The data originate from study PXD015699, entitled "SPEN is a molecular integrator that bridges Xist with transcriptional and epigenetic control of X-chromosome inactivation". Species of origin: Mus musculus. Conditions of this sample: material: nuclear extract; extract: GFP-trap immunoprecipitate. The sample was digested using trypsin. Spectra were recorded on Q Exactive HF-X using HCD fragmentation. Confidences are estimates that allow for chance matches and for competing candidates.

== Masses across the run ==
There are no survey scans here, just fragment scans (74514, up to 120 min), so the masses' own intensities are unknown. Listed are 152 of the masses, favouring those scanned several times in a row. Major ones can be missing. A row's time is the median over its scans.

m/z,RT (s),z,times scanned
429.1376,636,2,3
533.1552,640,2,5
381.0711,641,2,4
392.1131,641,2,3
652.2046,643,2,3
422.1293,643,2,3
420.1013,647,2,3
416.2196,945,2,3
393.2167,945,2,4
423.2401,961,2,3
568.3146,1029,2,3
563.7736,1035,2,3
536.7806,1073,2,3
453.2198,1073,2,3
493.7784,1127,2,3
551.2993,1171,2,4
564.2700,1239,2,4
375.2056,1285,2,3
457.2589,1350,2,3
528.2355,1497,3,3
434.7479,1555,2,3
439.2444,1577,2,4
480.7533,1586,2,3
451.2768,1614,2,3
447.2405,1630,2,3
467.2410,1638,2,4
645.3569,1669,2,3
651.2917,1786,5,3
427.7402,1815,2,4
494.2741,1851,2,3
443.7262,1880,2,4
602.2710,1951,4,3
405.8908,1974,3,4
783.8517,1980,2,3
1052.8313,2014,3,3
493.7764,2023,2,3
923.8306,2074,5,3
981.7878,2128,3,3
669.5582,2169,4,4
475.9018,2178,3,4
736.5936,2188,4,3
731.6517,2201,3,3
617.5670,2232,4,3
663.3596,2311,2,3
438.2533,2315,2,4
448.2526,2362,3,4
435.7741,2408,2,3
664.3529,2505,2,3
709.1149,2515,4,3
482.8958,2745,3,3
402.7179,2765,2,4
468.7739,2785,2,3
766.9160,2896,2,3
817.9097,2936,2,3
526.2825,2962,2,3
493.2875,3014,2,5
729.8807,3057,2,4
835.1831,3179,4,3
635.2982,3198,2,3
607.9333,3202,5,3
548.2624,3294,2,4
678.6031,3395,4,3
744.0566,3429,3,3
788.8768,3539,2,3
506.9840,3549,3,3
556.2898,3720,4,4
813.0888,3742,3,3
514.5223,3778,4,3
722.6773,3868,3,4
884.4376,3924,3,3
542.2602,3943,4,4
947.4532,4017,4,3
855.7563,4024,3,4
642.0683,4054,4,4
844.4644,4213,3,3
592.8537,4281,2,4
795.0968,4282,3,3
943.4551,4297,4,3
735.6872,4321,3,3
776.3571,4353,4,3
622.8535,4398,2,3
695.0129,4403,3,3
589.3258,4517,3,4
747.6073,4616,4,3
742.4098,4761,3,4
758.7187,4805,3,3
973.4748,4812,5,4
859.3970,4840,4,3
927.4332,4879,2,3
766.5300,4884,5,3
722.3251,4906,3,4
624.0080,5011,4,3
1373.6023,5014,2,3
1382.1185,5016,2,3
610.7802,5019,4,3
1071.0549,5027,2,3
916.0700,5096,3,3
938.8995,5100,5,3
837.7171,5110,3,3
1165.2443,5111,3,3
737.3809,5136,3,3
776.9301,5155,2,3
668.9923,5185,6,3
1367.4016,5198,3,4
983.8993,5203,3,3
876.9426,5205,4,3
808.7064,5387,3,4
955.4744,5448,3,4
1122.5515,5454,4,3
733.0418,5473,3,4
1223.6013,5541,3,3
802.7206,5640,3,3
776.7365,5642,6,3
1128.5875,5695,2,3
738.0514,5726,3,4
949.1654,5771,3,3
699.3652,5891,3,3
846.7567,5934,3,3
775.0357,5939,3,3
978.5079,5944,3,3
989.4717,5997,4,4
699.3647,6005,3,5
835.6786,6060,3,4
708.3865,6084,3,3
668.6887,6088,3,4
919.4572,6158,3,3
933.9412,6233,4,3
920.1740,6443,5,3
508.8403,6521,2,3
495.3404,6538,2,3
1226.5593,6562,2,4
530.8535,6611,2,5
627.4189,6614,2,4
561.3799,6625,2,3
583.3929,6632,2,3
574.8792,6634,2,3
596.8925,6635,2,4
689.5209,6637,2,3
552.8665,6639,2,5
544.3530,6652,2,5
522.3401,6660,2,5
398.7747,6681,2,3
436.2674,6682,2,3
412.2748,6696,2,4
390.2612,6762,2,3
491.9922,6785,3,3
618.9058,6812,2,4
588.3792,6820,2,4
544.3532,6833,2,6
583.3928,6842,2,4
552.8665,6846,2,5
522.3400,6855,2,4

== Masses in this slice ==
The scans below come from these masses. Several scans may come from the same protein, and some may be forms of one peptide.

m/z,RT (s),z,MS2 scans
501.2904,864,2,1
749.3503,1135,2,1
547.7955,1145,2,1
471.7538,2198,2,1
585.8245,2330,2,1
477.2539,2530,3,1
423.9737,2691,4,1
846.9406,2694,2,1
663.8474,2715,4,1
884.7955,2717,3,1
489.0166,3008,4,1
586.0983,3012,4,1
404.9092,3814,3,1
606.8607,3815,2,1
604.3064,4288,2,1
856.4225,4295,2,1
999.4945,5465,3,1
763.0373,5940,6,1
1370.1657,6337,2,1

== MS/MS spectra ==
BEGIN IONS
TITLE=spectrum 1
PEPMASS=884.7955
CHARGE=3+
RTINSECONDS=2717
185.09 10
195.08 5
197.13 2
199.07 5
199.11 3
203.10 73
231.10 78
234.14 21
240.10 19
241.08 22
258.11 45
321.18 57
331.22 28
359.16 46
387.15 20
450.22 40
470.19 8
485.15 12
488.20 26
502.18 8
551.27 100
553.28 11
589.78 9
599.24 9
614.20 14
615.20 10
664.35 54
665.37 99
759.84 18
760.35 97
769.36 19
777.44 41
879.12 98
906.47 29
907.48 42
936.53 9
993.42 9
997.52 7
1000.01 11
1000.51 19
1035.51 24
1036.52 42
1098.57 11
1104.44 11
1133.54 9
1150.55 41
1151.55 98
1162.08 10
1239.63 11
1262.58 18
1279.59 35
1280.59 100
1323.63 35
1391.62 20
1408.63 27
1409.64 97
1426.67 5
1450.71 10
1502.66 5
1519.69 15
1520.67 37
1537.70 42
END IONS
What each peak is: y_2 +RR (331.22); y_12++ (665.37); y_20++ (1000.01); b_14 (1323.63); b_25++ (1239.63); y_10-NH3 (1098.57); p-NH3+++ (879.12); y_20++ M+1 (1000.51)
Likeliest peptide: EAPVRTPGNSAGADTLTTGVISPERR
Assignment confidence: tentative, 60%
Protein: Maternal embryonic leucine zipper kinase (Melk, Q61846), if the peptide is right

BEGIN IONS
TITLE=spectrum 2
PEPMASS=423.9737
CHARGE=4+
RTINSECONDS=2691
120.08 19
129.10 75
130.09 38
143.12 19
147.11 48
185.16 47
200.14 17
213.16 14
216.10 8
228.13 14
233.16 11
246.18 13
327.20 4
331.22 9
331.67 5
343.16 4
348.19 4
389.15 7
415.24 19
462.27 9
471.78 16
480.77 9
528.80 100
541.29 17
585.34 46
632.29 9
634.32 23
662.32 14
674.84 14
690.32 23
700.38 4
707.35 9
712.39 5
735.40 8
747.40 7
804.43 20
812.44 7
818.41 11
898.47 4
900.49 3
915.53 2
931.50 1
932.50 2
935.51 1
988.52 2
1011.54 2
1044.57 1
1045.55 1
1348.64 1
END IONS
What each peak is: y_1 +K (147.11); y_2 +V (246.18); y_4 +CL (462.27); y_6 +GD (634.32); y_7 +L (747.40); y_8 +G (804.43); y_15+++ (541.29); y_1-H2O (129.10); y_1-NH3 (130.09); int(GLG) (228.13); int(GLGD) (343.16); int(LGDC) (389.15); imm. F (120.08)
Likeliest peptide: AGAEREFKGLGDCLVK
Assignment confidence: fairly confident, 90%
Protein: ADP/ATP translocase 2 (Slc25a5, P51881)

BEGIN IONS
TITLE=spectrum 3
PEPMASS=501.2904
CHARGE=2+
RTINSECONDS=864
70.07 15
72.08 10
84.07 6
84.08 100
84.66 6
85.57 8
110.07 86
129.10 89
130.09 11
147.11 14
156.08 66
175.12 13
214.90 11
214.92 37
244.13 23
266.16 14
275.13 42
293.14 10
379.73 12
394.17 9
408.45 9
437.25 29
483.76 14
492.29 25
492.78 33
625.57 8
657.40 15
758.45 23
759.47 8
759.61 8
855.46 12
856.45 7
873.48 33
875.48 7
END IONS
What each peak is: y_1 +K (147.11); y_6 (758.45); y_6++ (379.73); y_7 +D (873.48); y_7++ (437.25); b_2 +KD (244.13); b_7 (855.46); y_1-H2O (129.10); y_1-NH3 (130.09); y_7-NH3 (856.45); p-H2O++ (492.29); p-NH3++ (492.78); imm. P (70.07); imm. K-NH3 (84.08)
Likeliest peptide: KDRTKPEK
Assignment confidence: tentative, 40%
Protein: Vascular endothelial growth factor A, long form (Vegfa, Q00731), if the peptide is right

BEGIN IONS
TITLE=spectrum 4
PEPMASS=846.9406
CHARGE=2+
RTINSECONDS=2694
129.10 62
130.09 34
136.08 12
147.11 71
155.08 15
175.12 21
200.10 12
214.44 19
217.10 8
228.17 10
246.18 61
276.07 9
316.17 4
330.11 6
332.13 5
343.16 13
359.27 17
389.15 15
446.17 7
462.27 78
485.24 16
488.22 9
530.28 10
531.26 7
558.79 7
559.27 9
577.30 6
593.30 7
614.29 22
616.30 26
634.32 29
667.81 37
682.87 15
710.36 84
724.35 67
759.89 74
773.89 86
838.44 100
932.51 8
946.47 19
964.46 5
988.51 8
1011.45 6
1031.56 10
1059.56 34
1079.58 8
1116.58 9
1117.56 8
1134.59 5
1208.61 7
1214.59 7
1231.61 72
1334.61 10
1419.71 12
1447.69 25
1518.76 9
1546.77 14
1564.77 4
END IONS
Same neutral mass as scan 2, in a different charge state and at about the same time. Recurring here: that scan's y_1, y_2, y_4 and y_6.
What each peak is: y_1 +K (147.11); y_2 +V (246.18); y_3 +L (359.27); y_4 +C (462.27); y_5 +D (577.30); y_6 +G (634.32); y_9 +KGL (932.51); y_10 +F (1079.58); y_12++ +RE (682.87); b_3 +AGA (200.10); b_5 +ER (485.24); b_6 +E (614.29); b_9 +FKG (946.47); b_10 +L (1059.56); b_10++ (530.28); b_11 +G (1116.58); b_11++ (558.79); b_12 +D (1231.61); b_12++ (616.30); b_13 +C (1334.61); b_13++ (667.81); b_14 +L (1447.69); b_14++ (724.35); b_15 +V (1546.77); b_15++ (773.89); y_1-H2O (129.10); y_1-NH3 (130.09); y_2-H2O (228.17); b_12-NH3 (1214.59); a_10 (1031.56); a_15 (1518.76); p-NH3++ (838.44); int(CL) (217.10); int(GDC) (276.07); int(CLV) (316.17); int(DCL) (332.13); int(GLGD) (343.16); int(LGDC) (389.15)
Likeliest peptide: AGAEREFKGLGDCLVK
Assignment confidence: confident, 99%
Protein: ADP/ATP translocase 2 (Slc25a5, P51881)

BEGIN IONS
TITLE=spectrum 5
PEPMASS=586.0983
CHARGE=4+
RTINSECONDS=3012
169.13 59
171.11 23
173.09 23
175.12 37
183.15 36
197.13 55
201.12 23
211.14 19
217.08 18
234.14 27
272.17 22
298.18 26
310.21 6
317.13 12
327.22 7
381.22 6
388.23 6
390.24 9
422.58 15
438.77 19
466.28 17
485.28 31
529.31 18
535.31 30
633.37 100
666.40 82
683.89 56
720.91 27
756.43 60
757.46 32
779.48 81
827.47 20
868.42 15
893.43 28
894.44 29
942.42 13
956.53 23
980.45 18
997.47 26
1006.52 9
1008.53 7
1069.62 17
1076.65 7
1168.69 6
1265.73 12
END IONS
What each peak is: y_1 +R (175.12); y_2 +P (272.17); y_8 (956.53); y_9 +I (1069.62); y_9++ (535.31); y_10 +V (1168.69); y_11 +P (1265.73); y_11++ (633.37); y_11+++ (422.58); y_12++ +T (683.89); b_2 +GL (171.11); b_3 +R (327.22); b_6 +PLE (666.40); b_7 +L (779.48); b_7++ (390.24); b_8++ +P (438.77); b_10 +VT (1076.65); int(PV-CO) (169.13); int(PL-CO) (183.15); int(PV) (197.13); int(VT) (201.12); int(PL) (211.14); int(PVT) (298.18); int(LPV) (310.21)
Likeliest peptide: GLRPLELPVTPVIEQGNKKPR
Assignment confidence: confident, 99%
Protein: Spindlin interactor and repressor of chromatin-binding protein (Spindoc, Q05AH6)

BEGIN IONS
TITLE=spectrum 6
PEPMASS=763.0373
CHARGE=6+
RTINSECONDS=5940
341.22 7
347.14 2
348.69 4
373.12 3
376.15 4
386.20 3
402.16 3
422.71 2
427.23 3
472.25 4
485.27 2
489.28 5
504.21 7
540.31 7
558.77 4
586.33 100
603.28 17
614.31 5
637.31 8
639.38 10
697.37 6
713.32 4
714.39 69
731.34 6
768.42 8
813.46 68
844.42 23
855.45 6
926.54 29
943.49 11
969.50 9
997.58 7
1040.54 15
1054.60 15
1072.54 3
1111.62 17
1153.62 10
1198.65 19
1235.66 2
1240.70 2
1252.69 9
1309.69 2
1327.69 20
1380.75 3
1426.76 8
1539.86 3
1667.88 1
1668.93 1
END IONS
What each peak is: nothing assigned
Likeliest peptide: no reliable match

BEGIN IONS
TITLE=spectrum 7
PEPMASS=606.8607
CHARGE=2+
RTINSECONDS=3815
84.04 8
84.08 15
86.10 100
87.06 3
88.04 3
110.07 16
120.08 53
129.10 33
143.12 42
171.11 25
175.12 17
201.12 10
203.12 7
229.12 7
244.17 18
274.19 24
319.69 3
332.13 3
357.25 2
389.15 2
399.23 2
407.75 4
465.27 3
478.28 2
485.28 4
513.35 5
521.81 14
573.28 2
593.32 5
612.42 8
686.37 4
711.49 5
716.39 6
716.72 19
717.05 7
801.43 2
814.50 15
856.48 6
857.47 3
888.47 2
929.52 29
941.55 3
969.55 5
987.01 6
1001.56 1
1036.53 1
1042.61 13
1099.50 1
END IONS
What each peak is: y_2 +PK (244.17); y_3 +I (357.25); y_4 +R (513.35); y_5 +V (612.42); y_6 +V (711.49); y_7 +C (814.50); y_7++ (407.75); y_8 +D (929.52); y_8++ (465.27); y_9 +I (1042.61); y_9++ (521.81); b_2 +GI (171.11); b_4 +ID (399.23); b_8 (856.48); b_9 +I (969.55); b_9++ (485.28); y_1-H2O (129.10); a_2 (143.12); a_9 (941.55); int(ID-CO) (201.12); int(ID) (229.12); int(IDC) (332.13); imm. K-NH3 (84.08); imm. L/I (86.10); imm. D (88.04)
Likeliest peptide: GIIDCVVRIPK
Assignment confidence: confident, 99%
Protein: ADP/ATP translocase 2 (Slc25a5, P51881) (or a close relative)

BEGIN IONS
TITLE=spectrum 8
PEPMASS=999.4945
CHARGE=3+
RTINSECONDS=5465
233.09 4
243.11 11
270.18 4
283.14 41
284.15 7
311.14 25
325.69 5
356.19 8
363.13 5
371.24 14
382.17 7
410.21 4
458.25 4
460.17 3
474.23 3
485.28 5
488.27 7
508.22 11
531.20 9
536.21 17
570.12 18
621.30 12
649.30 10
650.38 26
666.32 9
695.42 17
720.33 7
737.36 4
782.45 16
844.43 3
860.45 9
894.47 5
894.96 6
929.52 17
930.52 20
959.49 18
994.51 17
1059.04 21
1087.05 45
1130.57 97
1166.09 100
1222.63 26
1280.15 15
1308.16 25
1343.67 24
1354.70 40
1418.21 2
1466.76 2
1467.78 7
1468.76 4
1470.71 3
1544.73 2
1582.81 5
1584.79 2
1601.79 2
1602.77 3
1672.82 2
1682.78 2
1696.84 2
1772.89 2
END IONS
What each peak is: y_5 (650.38); y_5++ (325.69); y_8++ +PLD (488.27); y_14++ (844.43); y_15++ +T (894.96); y_18++ +AGA (994.51); y_21++ +GGA (1087.05); y_22++ +S (1130.57); y_23++ +A (1166.09); y_24++ +L (1222.63); y_26++ +GN (1308.16); y_27++ +A (1343.67); b_2 +YF (311.14); b_6 (666.32); b_7 +A (737.36); y_12-NH3 (1470.71); y_13-H2O (1582.81); b_5-NH3 (536.21); b_6-NH3 (649.30); b_7-NH3 (720.33); a_2 (283.14); int(AGN) (243.11); int(AGNL) (356.19); int(FVY) (410.21)
Likeliest peptide: YFAGNLASGGAAGATSLCFVYPLDFARTR
Assignment confidence: fairly confident, 90%
Protein: ADP/ATP translocase 2 (Slc25a5, P51881) (or a close relative)
Probably mixed in: ATENDIYNFFSPLNPVR, 2+, precursor 998.99. Ions: y_3 (371.24); y_4 (485.28); b_5 (531.20); y_6 (695.42); y_7 (782.45); y_8 (929.52)

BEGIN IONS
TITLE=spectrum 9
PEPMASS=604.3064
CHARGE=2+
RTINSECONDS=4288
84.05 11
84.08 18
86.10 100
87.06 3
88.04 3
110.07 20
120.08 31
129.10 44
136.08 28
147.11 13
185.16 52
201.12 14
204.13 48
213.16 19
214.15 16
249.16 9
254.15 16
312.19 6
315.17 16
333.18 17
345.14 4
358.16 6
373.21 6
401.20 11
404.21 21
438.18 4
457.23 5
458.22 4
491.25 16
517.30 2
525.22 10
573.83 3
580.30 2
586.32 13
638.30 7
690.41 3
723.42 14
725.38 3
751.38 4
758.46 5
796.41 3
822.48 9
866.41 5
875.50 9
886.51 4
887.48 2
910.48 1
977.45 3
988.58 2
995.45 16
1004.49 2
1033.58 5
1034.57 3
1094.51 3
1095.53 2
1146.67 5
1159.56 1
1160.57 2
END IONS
What each peak is: y_4 (438.18); y_5 +S (525.22); y_6 +L (638.30); y_7 +I (751.38); y_8 +D (866.41); y_9 +E (995.45); y_10 +V (1094.51); b_2 +LV (213.16); b_4 +ED (457.23); a_2 (185.16); int(EDI) (358.16); imm. E-H2O (84.05); imm. K-NH3 (84.08); imm. L/I (86.10); imm. D (88.04)
Likeliest peptide: LVEDILSGCKM
Assignment confidence: confident, 99%
Protein: Maternal embryonic leucine zipper kinase (Melk, Q61846)

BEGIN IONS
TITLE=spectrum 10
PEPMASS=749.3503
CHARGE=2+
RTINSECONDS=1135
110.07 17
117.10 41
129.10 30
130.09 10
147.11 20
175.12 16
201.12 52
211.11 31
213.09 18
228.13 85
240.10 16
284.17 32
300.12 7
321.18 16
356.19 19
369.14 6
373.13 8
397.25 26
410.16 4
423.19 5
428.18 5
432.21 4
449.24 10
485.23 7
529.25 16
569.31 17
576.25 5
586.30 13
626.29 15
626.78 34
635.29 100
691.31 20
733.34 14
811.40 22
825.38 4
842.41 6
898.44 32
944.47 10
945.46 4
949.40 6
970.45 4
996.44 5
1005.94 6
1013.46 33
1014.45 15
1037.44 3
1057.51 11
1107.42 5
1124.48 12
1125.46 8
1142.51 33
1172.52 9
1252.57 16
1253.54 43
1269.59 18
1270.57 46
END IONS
What each peak is: y_1 +K (147.11); y_3 +SS (321.18); y_4 +Q (449.24); y_5 +H (586.30); y_7 +QQ (842.41); y_9 +SQ (1057.51); y_9++ (529.25); y_10 +D (1172.52); y_11 +P (1269.59); y_11++ (635.29); y_1-H2O (129.10); y_1-NH3 (130.09); y_4-NH3 (432.21); y_7-NH3 (825.38); y_11-NH3 (1252.57); y_11-H2O++ (626.29); y_11-NH3++ (626.78); b_2-H2O (211.11); b_4-H2O (423.19); a_2 (201.12); int(PDS) (300.12); int(PDSQ) (428.18); imm. H (110.07)
Likeliest peptide: DLPDSQQQHQSSK
Assignment confidence: confident, 99%
Protein: Bromodomain-containing protein 2 (Brd2, Q7JJ13)

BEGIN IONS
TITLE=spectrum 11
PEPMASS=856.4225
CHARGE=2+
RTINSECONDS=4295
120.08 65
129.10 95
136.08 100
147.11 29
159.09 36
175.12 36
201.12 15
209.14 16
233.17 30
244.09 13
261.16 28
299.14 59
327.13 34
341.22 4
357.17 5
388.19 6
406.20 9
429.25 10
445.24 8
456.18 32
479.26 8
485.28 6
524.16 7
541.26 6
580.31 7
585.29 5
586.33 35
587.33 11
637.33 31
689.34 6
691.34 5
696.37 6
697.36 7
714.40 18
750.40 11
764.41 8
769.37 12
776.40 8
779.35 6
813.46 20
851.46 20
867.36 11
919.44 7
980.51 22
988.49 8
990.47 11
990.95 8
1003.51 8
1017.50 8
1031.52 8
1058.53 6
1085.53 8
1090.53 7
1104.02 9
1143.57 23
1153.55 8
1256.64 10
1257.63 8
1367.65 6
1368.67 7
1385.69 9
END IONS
What each peak is: y_1 +K (147.11); y_5 (479.26); y_6 +T (580.31); y_7 +G (637.33); y_8 +I (750.40); y_9 +T (851.46); y_10 +E (980.51); y_11 +Y (1143.57); y_12 +L (1256.64); y_13 +E (1385.69); b_2 +YY (327.13); b_3 +E (456.18); y_1-H2O (129.10); y_2-NH3 (201.12); y_13-NH3 (1368.67); a_2 (299.14); int(YEL-H2O) (388.19); int(YEL) (406.20); imm. F (120.08); imm. Y (136.08)
Likeliest peptide: YYELYETIGTGGFAK
Assignment confidence: fairly confident, 90%
Protein: Maternal embryonic leucine zipper kinase (Melk, Q61846)

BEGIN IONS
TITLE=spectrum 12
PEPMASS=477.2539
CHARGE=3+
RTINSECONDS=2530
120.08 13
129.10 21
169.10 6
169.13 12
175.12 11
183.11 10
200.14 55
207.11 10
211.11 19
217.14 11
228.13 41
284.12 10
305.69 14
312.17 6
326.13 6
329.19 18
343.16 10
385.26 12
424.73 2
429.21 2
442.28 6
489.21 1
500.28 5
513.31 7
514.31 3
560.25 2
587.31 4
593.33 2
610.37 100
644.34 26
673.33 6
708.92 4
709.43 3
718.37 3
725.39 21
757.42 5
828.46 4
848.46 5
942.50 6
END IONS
What each peak is: y_1 +R (175.12); y_3 +LP (385.26); y_4 +D (500.28); y_5 +S (587.31); y_6 +G (644.34); y_7 +L (757.42); y_8 +A (828.46); y_9 +N (942.50); b_6 (673.33); a_2 (217.14)
Likeliest peptide: IMDKNALGSDLPR
Assignment confidence: confident, 99%
Protein: Maternal embryonic leucine zipper kinase (Melk, Q61846)
Probably mixed in: NLDPALPGR, 2+, precursor 476.76. Ions: b_2 (228.13); y_3 (329.19); b_3 (343.16); y_4 (442.28); y_5 (513.31); y_6 (610.37); y_7 (725.39)

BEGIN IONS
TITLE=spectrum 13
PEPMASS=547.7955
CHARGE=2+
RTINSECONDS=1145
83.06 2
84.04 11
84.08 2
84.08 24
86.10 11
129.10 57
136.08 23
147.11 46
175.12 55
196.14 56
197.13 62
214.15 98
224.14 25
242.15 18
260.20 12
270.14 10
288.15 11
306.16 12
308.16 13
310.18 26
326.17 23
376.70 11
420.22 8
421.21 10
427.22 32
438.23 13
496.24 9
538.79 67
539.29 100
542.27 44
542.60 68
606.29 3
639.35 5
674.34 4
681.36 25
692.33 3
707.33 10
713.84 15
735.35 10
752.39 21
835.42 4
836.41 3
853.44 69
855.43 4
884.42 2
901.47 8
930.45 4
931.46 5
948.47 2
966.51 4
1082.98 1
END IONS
What each peak is: y_1 +K (147.11); y_2 +Y (310.18); y_3 +Q (438.23); y_5 +DK (681.36); y_6 +A (752.39); y_6++ (376.70); y_7 +T (853.44); y_7++ (427.22); b_2 +QI (242.15); y_1-H2O (129.10); y_3-H2O (420.22); y_3-NH3 (421.21); y_7-NH3 (836.41); b_2-H2O (224.14); b_3-NH3 (326.17); b_8-NH3 (931.46); a_2 (214.15); p-H2O++ (538.79); p-NH3++ (539.29); imm. Q-NH3 (84.04); imm. K-NH3 (84.08); imm. L/I (86.10); imm. Y (136.08)
Likeliest peptide: QITADKQYK
Assignment confidence: confident, 99%
Protein: ADP/ATP translocase 2 (Slc25a5, P51881)

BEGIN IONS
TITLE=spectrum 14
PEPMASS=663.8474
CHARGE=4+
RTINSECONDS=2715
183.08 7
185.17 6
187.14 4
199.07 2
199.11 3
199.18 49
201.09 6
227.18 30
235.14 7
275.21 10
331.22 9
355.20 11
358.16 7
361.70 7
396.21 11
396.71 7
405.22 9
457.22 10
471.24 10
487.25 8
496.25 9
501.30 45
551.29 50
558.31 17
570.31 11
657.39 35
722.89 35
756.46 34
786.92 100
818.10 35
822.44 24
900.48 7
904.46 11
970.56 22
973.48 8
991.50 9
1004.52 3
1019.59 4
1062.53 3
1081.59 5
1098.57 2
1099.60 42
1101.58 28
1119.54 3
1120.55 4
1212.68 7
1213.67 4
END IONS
What each peak is: y_2 +RR (331.22); y_10++ (558.31); y_13++ +DTL (722.89); y_15++ +GA (786.92); y_16++ +A (822.44); y_24+++ (818.10); b_2 +EA (201.09); b_2-H2O (183.08); b_9-H2O (904.46); b_10-H2O (991.50); b_10-H2O++ (496.25); b_11-H2O (1062.53)
Likeliest peptide: EAPVRTPGNSAGADTLTTGVISPERR
Assignment confidence: tentative, 60%
Protein: Maternal embryonic leucine zipper kinase (Melk, Q61846), if the peptide is right
Probably mixed in: ILEDVVGVPEKK, 2+, precursor 663.39. Ions: b_2 (227.18); y_2 (275.21); b_4 (471.24); y_4 (501.30); b_5 (570.31); y_6 (657.39); y_7 (756.46); y_9 (970.56); y_10 (1099.60); y_11 (1212.68)

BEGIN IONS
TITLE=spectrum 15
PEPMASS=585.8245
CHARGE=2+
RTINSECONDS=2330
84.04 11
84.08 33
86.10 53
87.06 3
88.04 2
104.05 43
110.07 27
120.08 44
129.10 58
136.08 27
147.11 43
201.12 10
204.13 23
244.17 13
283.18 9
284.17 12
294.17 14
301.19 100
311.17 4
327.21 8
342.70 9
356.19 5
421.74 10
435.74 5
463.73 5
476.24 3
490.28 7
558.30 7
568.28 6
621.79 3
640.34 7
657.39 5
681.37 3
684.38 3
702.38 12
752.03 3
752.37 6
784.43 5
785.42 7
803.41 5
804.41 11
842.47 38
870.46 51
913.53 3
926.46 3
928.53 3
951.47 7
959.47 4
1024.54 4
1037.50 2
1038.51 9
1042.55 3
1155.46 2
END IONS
What each peak is: y_1 +K (147.11); y_2 +G (204.13); y_3 +P (301.19); y_6 +PPW (681.37); b_3 +LGR (327.21); b_4 +Y (490.28); b_5++ +P (294.17); b_6 +P (684.38); b_6++ (342.70); b_7 +W (870.46); b_7++ (435.74); b_9 +PG (1024.54); y_1-H2O (129.10); y_3-H2O (283.18); a_7 (842.47); imm. K-NH3 (84.08); imm. L/I (86.10); imm. Y (136.08)
Likeliest peptide: LGRYPPWPGK
Assignment confidence: confident, 99%
Protein: Cytokine-like nuclear factor N-PAC (Glyr1, Q922P9)

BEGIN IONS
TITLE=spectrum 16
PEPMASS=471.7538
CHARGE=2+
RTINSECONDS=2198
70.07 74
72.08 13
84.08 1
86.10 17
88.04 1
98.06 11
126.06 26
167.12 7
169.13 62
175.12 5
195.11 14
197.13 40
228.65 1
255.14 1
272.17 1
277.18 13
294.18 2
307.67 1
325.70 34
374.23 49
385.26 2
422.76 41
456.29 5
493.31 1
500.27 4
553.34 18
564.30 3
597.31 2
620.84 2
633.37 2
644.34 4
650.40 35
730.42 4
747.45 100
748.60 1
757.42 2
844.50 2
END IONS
Against scan 12, the neutral mass is about 487.25 Da lighter. Shared peaks include scan 12's y_1, y_3, y_6 and y_7.
What each peak is: y_1 +R (175.12); y_2 +P (272.17); y_3 +L (385.26); y_6 +GSD (644.34); y_7 +L (757.42); y_2-NH3 (255.14); imm. P (70.07); imm. L/I (86.10); imm. D (88.04)
Likeliest peptide: NALGSDLPR
Assignment confidence: confident, 99%
Protein: Maternal embryonic leucine zipper kinase (Melk, Q61846)

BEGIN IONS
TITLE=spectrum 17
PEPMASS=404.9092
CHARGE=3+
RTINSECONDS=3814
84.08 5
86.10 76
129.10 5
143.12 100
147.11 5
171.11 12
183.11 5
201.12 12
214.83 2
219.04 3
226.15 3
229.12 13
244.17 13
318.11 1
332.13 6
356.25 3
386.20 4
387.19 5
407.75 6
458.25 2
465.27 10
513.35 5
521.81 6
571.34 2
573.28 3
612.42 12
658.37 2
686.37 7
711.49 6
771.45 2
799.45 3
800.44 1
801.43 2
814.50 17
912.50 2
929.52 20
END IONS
The same neutral mass as scan 7, at another charge and at about the same time. Shared peaks include scan 7's y_4, y_5, y_6, y_7, y_7++, y_8, y_8++ and y_9++.
What each peak is: y_1 +K (147.11); y_2 +P (244.17); y_4 +RI (513.35); y_5 +V (612.42); y_6 +V (711.49); y_6++ (356.25); y_7 +C (814.50); y_7++ (407.75); y_8 +D (929.52); y_8++ (465.27); y_9++ +I (521.81); b_2 +GI (171.11); y_1-H2O (129.10); y_2-H2O (226.15); y_8-NH3 (912.50); a_2 (143.12); int(ID-CO) (201.12); int(DC) (219.04); int(ID) (229.12); int(DCV) (318.11); int(IDC) (332.13); int(CVVR) (458.25); imm. K-NH3 (84.08); imm. L/I (86.10)
Likeliest peptide: GIIDCVVRIPK
Assignment confidence: confident, 99%
Protein: ADP/ATP translocase 2 (Slc25a5, P51881) (or a close relative)

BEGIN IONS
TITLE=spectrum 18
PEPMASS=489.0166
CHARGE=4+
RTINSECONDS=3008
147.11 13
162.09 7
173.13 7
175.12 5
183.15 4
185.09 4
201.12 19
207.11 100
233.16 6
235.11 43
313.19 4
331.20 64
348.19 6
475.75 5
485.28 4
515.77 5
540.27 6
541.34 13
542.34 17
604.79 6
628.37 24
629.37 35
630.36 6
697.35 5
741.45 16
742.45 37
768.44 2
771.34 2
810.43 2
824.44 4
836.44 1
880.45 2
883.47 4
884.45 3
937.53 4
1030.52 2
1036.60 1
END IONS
What each peak is: y_1 +K (147.11); y_6 (768.44); y_7 +D (883.47); y_8++ +F (515.77); b_6 (697.35); b_7 +L (810.43); a_2 (201.12)
Likeliest peptide: DLKPENLLFDENHKLK
Assignment confidence: fairly confident, 90%
Protein: Maternal embryonic leucine zipper kinase (Melk, Q61846)
Probably mixed in: SFISPIPSK, 2+, precursor 488.28. Ions: b_2 (235.11); y_3 (331.20); b_3 (348.19); y_5 (541.34); y_6 (628.37); y_7 (741.45)

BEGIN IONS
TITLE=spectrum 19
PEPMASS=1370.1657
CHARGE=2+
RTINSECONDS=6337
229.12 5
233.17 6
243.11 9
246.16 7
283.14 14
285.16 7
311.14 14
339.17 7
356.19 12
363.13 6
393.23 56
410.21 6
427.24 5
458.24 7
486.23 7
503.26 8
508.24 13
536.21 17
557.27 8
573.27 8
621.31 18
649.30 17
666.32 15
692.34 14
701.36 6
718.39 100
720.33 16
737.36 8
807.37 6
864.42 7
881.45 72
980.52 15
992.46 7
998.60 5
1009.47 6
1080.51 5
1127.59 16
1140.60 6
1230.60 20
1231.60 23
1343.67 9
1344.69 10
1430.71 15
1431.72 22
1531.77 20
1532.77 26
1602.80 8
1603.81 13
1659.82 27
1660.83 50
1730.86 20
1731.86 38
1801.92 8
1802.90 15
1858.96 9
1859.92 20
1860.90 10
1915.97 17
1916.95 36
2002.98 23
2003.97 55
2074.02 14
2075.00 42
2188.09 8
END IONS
Compared with scan 8, the neutral mass is about 257.14 Da lighter. Shared peaks include that scan's b_2, b_6 and b_7. Shifted by that mass: scan 8's y_5 to 393.23 (y_3 here).
What each peak is: y_2 +AR (246.16); y_3 +F (393.23); y_6 +PLD (718.39); y_7 +Y (881.45); y_8 +V (980.52); y_9 +F (1127.59); y_10 +C (1230.60); y_11 +L (1343.67); y_12 +S (1430.71); y_13 +T (1531.77); y_14 +A (1602.80); y_15 +G (1659.82); y_16 +A (1730.86); y_17 +A (1801.92); y_20 +SGG (2002.98); y_21 +A (2074.02); b_2 +YF (311.14); b_6 (666.32); b_7 +A (737.36); b_11 (1009.47); b_12 +A (1080.51); y_6-NH3 (701.36); y_7-NH3 (864.42); b_5-NH3 (536.21); b_6-NH3 (649.30); b_7-NH3 (720.33); b_8-NH3 (807.37); b_11-NH3 (992.46); a_2 (283.14); int(LD) (229.12); int(AGN) (243.11); int(GNL) (285.16); int(AGNL) (356.19); int(FVY) (410.21); y_10 M+1 (1231.60); y_12 M+1 (1431.72); y_13 M+1 (1532.77); y_14 M+1 (1603.81); y_15 M+1 (1660.83); y_16 M+1 (1731.86)
Likeliest peptide: YFAGNLASGGAAGATSLCFVYPLDFAR
Assignment confidence: confident, 99%
Protein: ADP/ATP translocase 2 (Slc25a5, P51881) (or a close relative)

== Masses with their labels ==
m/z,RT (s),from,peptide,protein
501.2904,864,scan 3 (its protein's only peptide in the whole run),KDRTKPEK (only a guess),"Vegfa, if the peptide is right (rests on one peptide)"
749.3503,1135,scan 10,DLPDSQQQHQSSK,Brd2
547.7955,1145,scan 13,QITADKQYK,Slc25a5
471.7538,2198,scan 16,NALGSDLPR,Melk
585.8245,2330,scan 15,LGRYPPWPGK,Glyr1
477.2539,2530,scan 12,IMDKNALGSDLPR,Melk
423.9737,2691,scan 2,AGAEREFKGLGDCLVK,Slc25a5
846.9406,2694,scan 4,AGAEREFKGLGDCLVK,Slc25a5
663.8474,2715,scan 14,EAPVRTPGNSAGADTLTTGVISPERR (uncertain),"Melk, if the peptide is right"
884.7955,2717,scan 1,EAPVRTPGNSAGADTLTTGVISPERR (uncertain),"Melk, if the peptide is right"
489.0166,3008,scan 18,DLKPENLLFDENHKLK,Melk
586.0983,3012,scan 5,GLRPLELPVTPVIEQGNKKPR,Spindoc
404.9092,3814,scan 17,GIIDCVVRIPK,Slc25a5 (or a close relative)
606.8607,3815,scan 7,GIIDCVVRIPK,Slc25a5 (or a close relative)
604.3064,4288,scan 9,LVEDILSGCKM,Melk
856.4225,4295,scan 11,YYELYETIGTGGFAK,Melk
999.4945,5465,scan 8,YFAGNLASGGAAGATSLCFVYPLDFARTR,Slc25a5 (or a close relative)
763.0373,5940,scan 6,unassigned,-
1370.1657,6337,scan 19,YFAGNLASGGAAGATSLCFVYPLDFAR,Slc25a5 (or a close relative)

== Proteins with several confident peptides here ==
- Scans 2, 4, 7, 8, 13, 17 and 19: 5 peptides of ADP/ATP translocase 2 (Slc25a5, P51881). These scans cover residues 44-63, 112-140 and 148-163 of its 298 residues. 3 of the peptides could also come from a close relative.
- Scans 9, 11, 12, 16 and 18: 5 peptides of Maternal embryonic leucine zipper kinase (Melk, Q61846). These scans cover residues 10-24, 41-53, 132-147 and 633-643 of its 643 residues. Scans 1 and 14 may belong here too.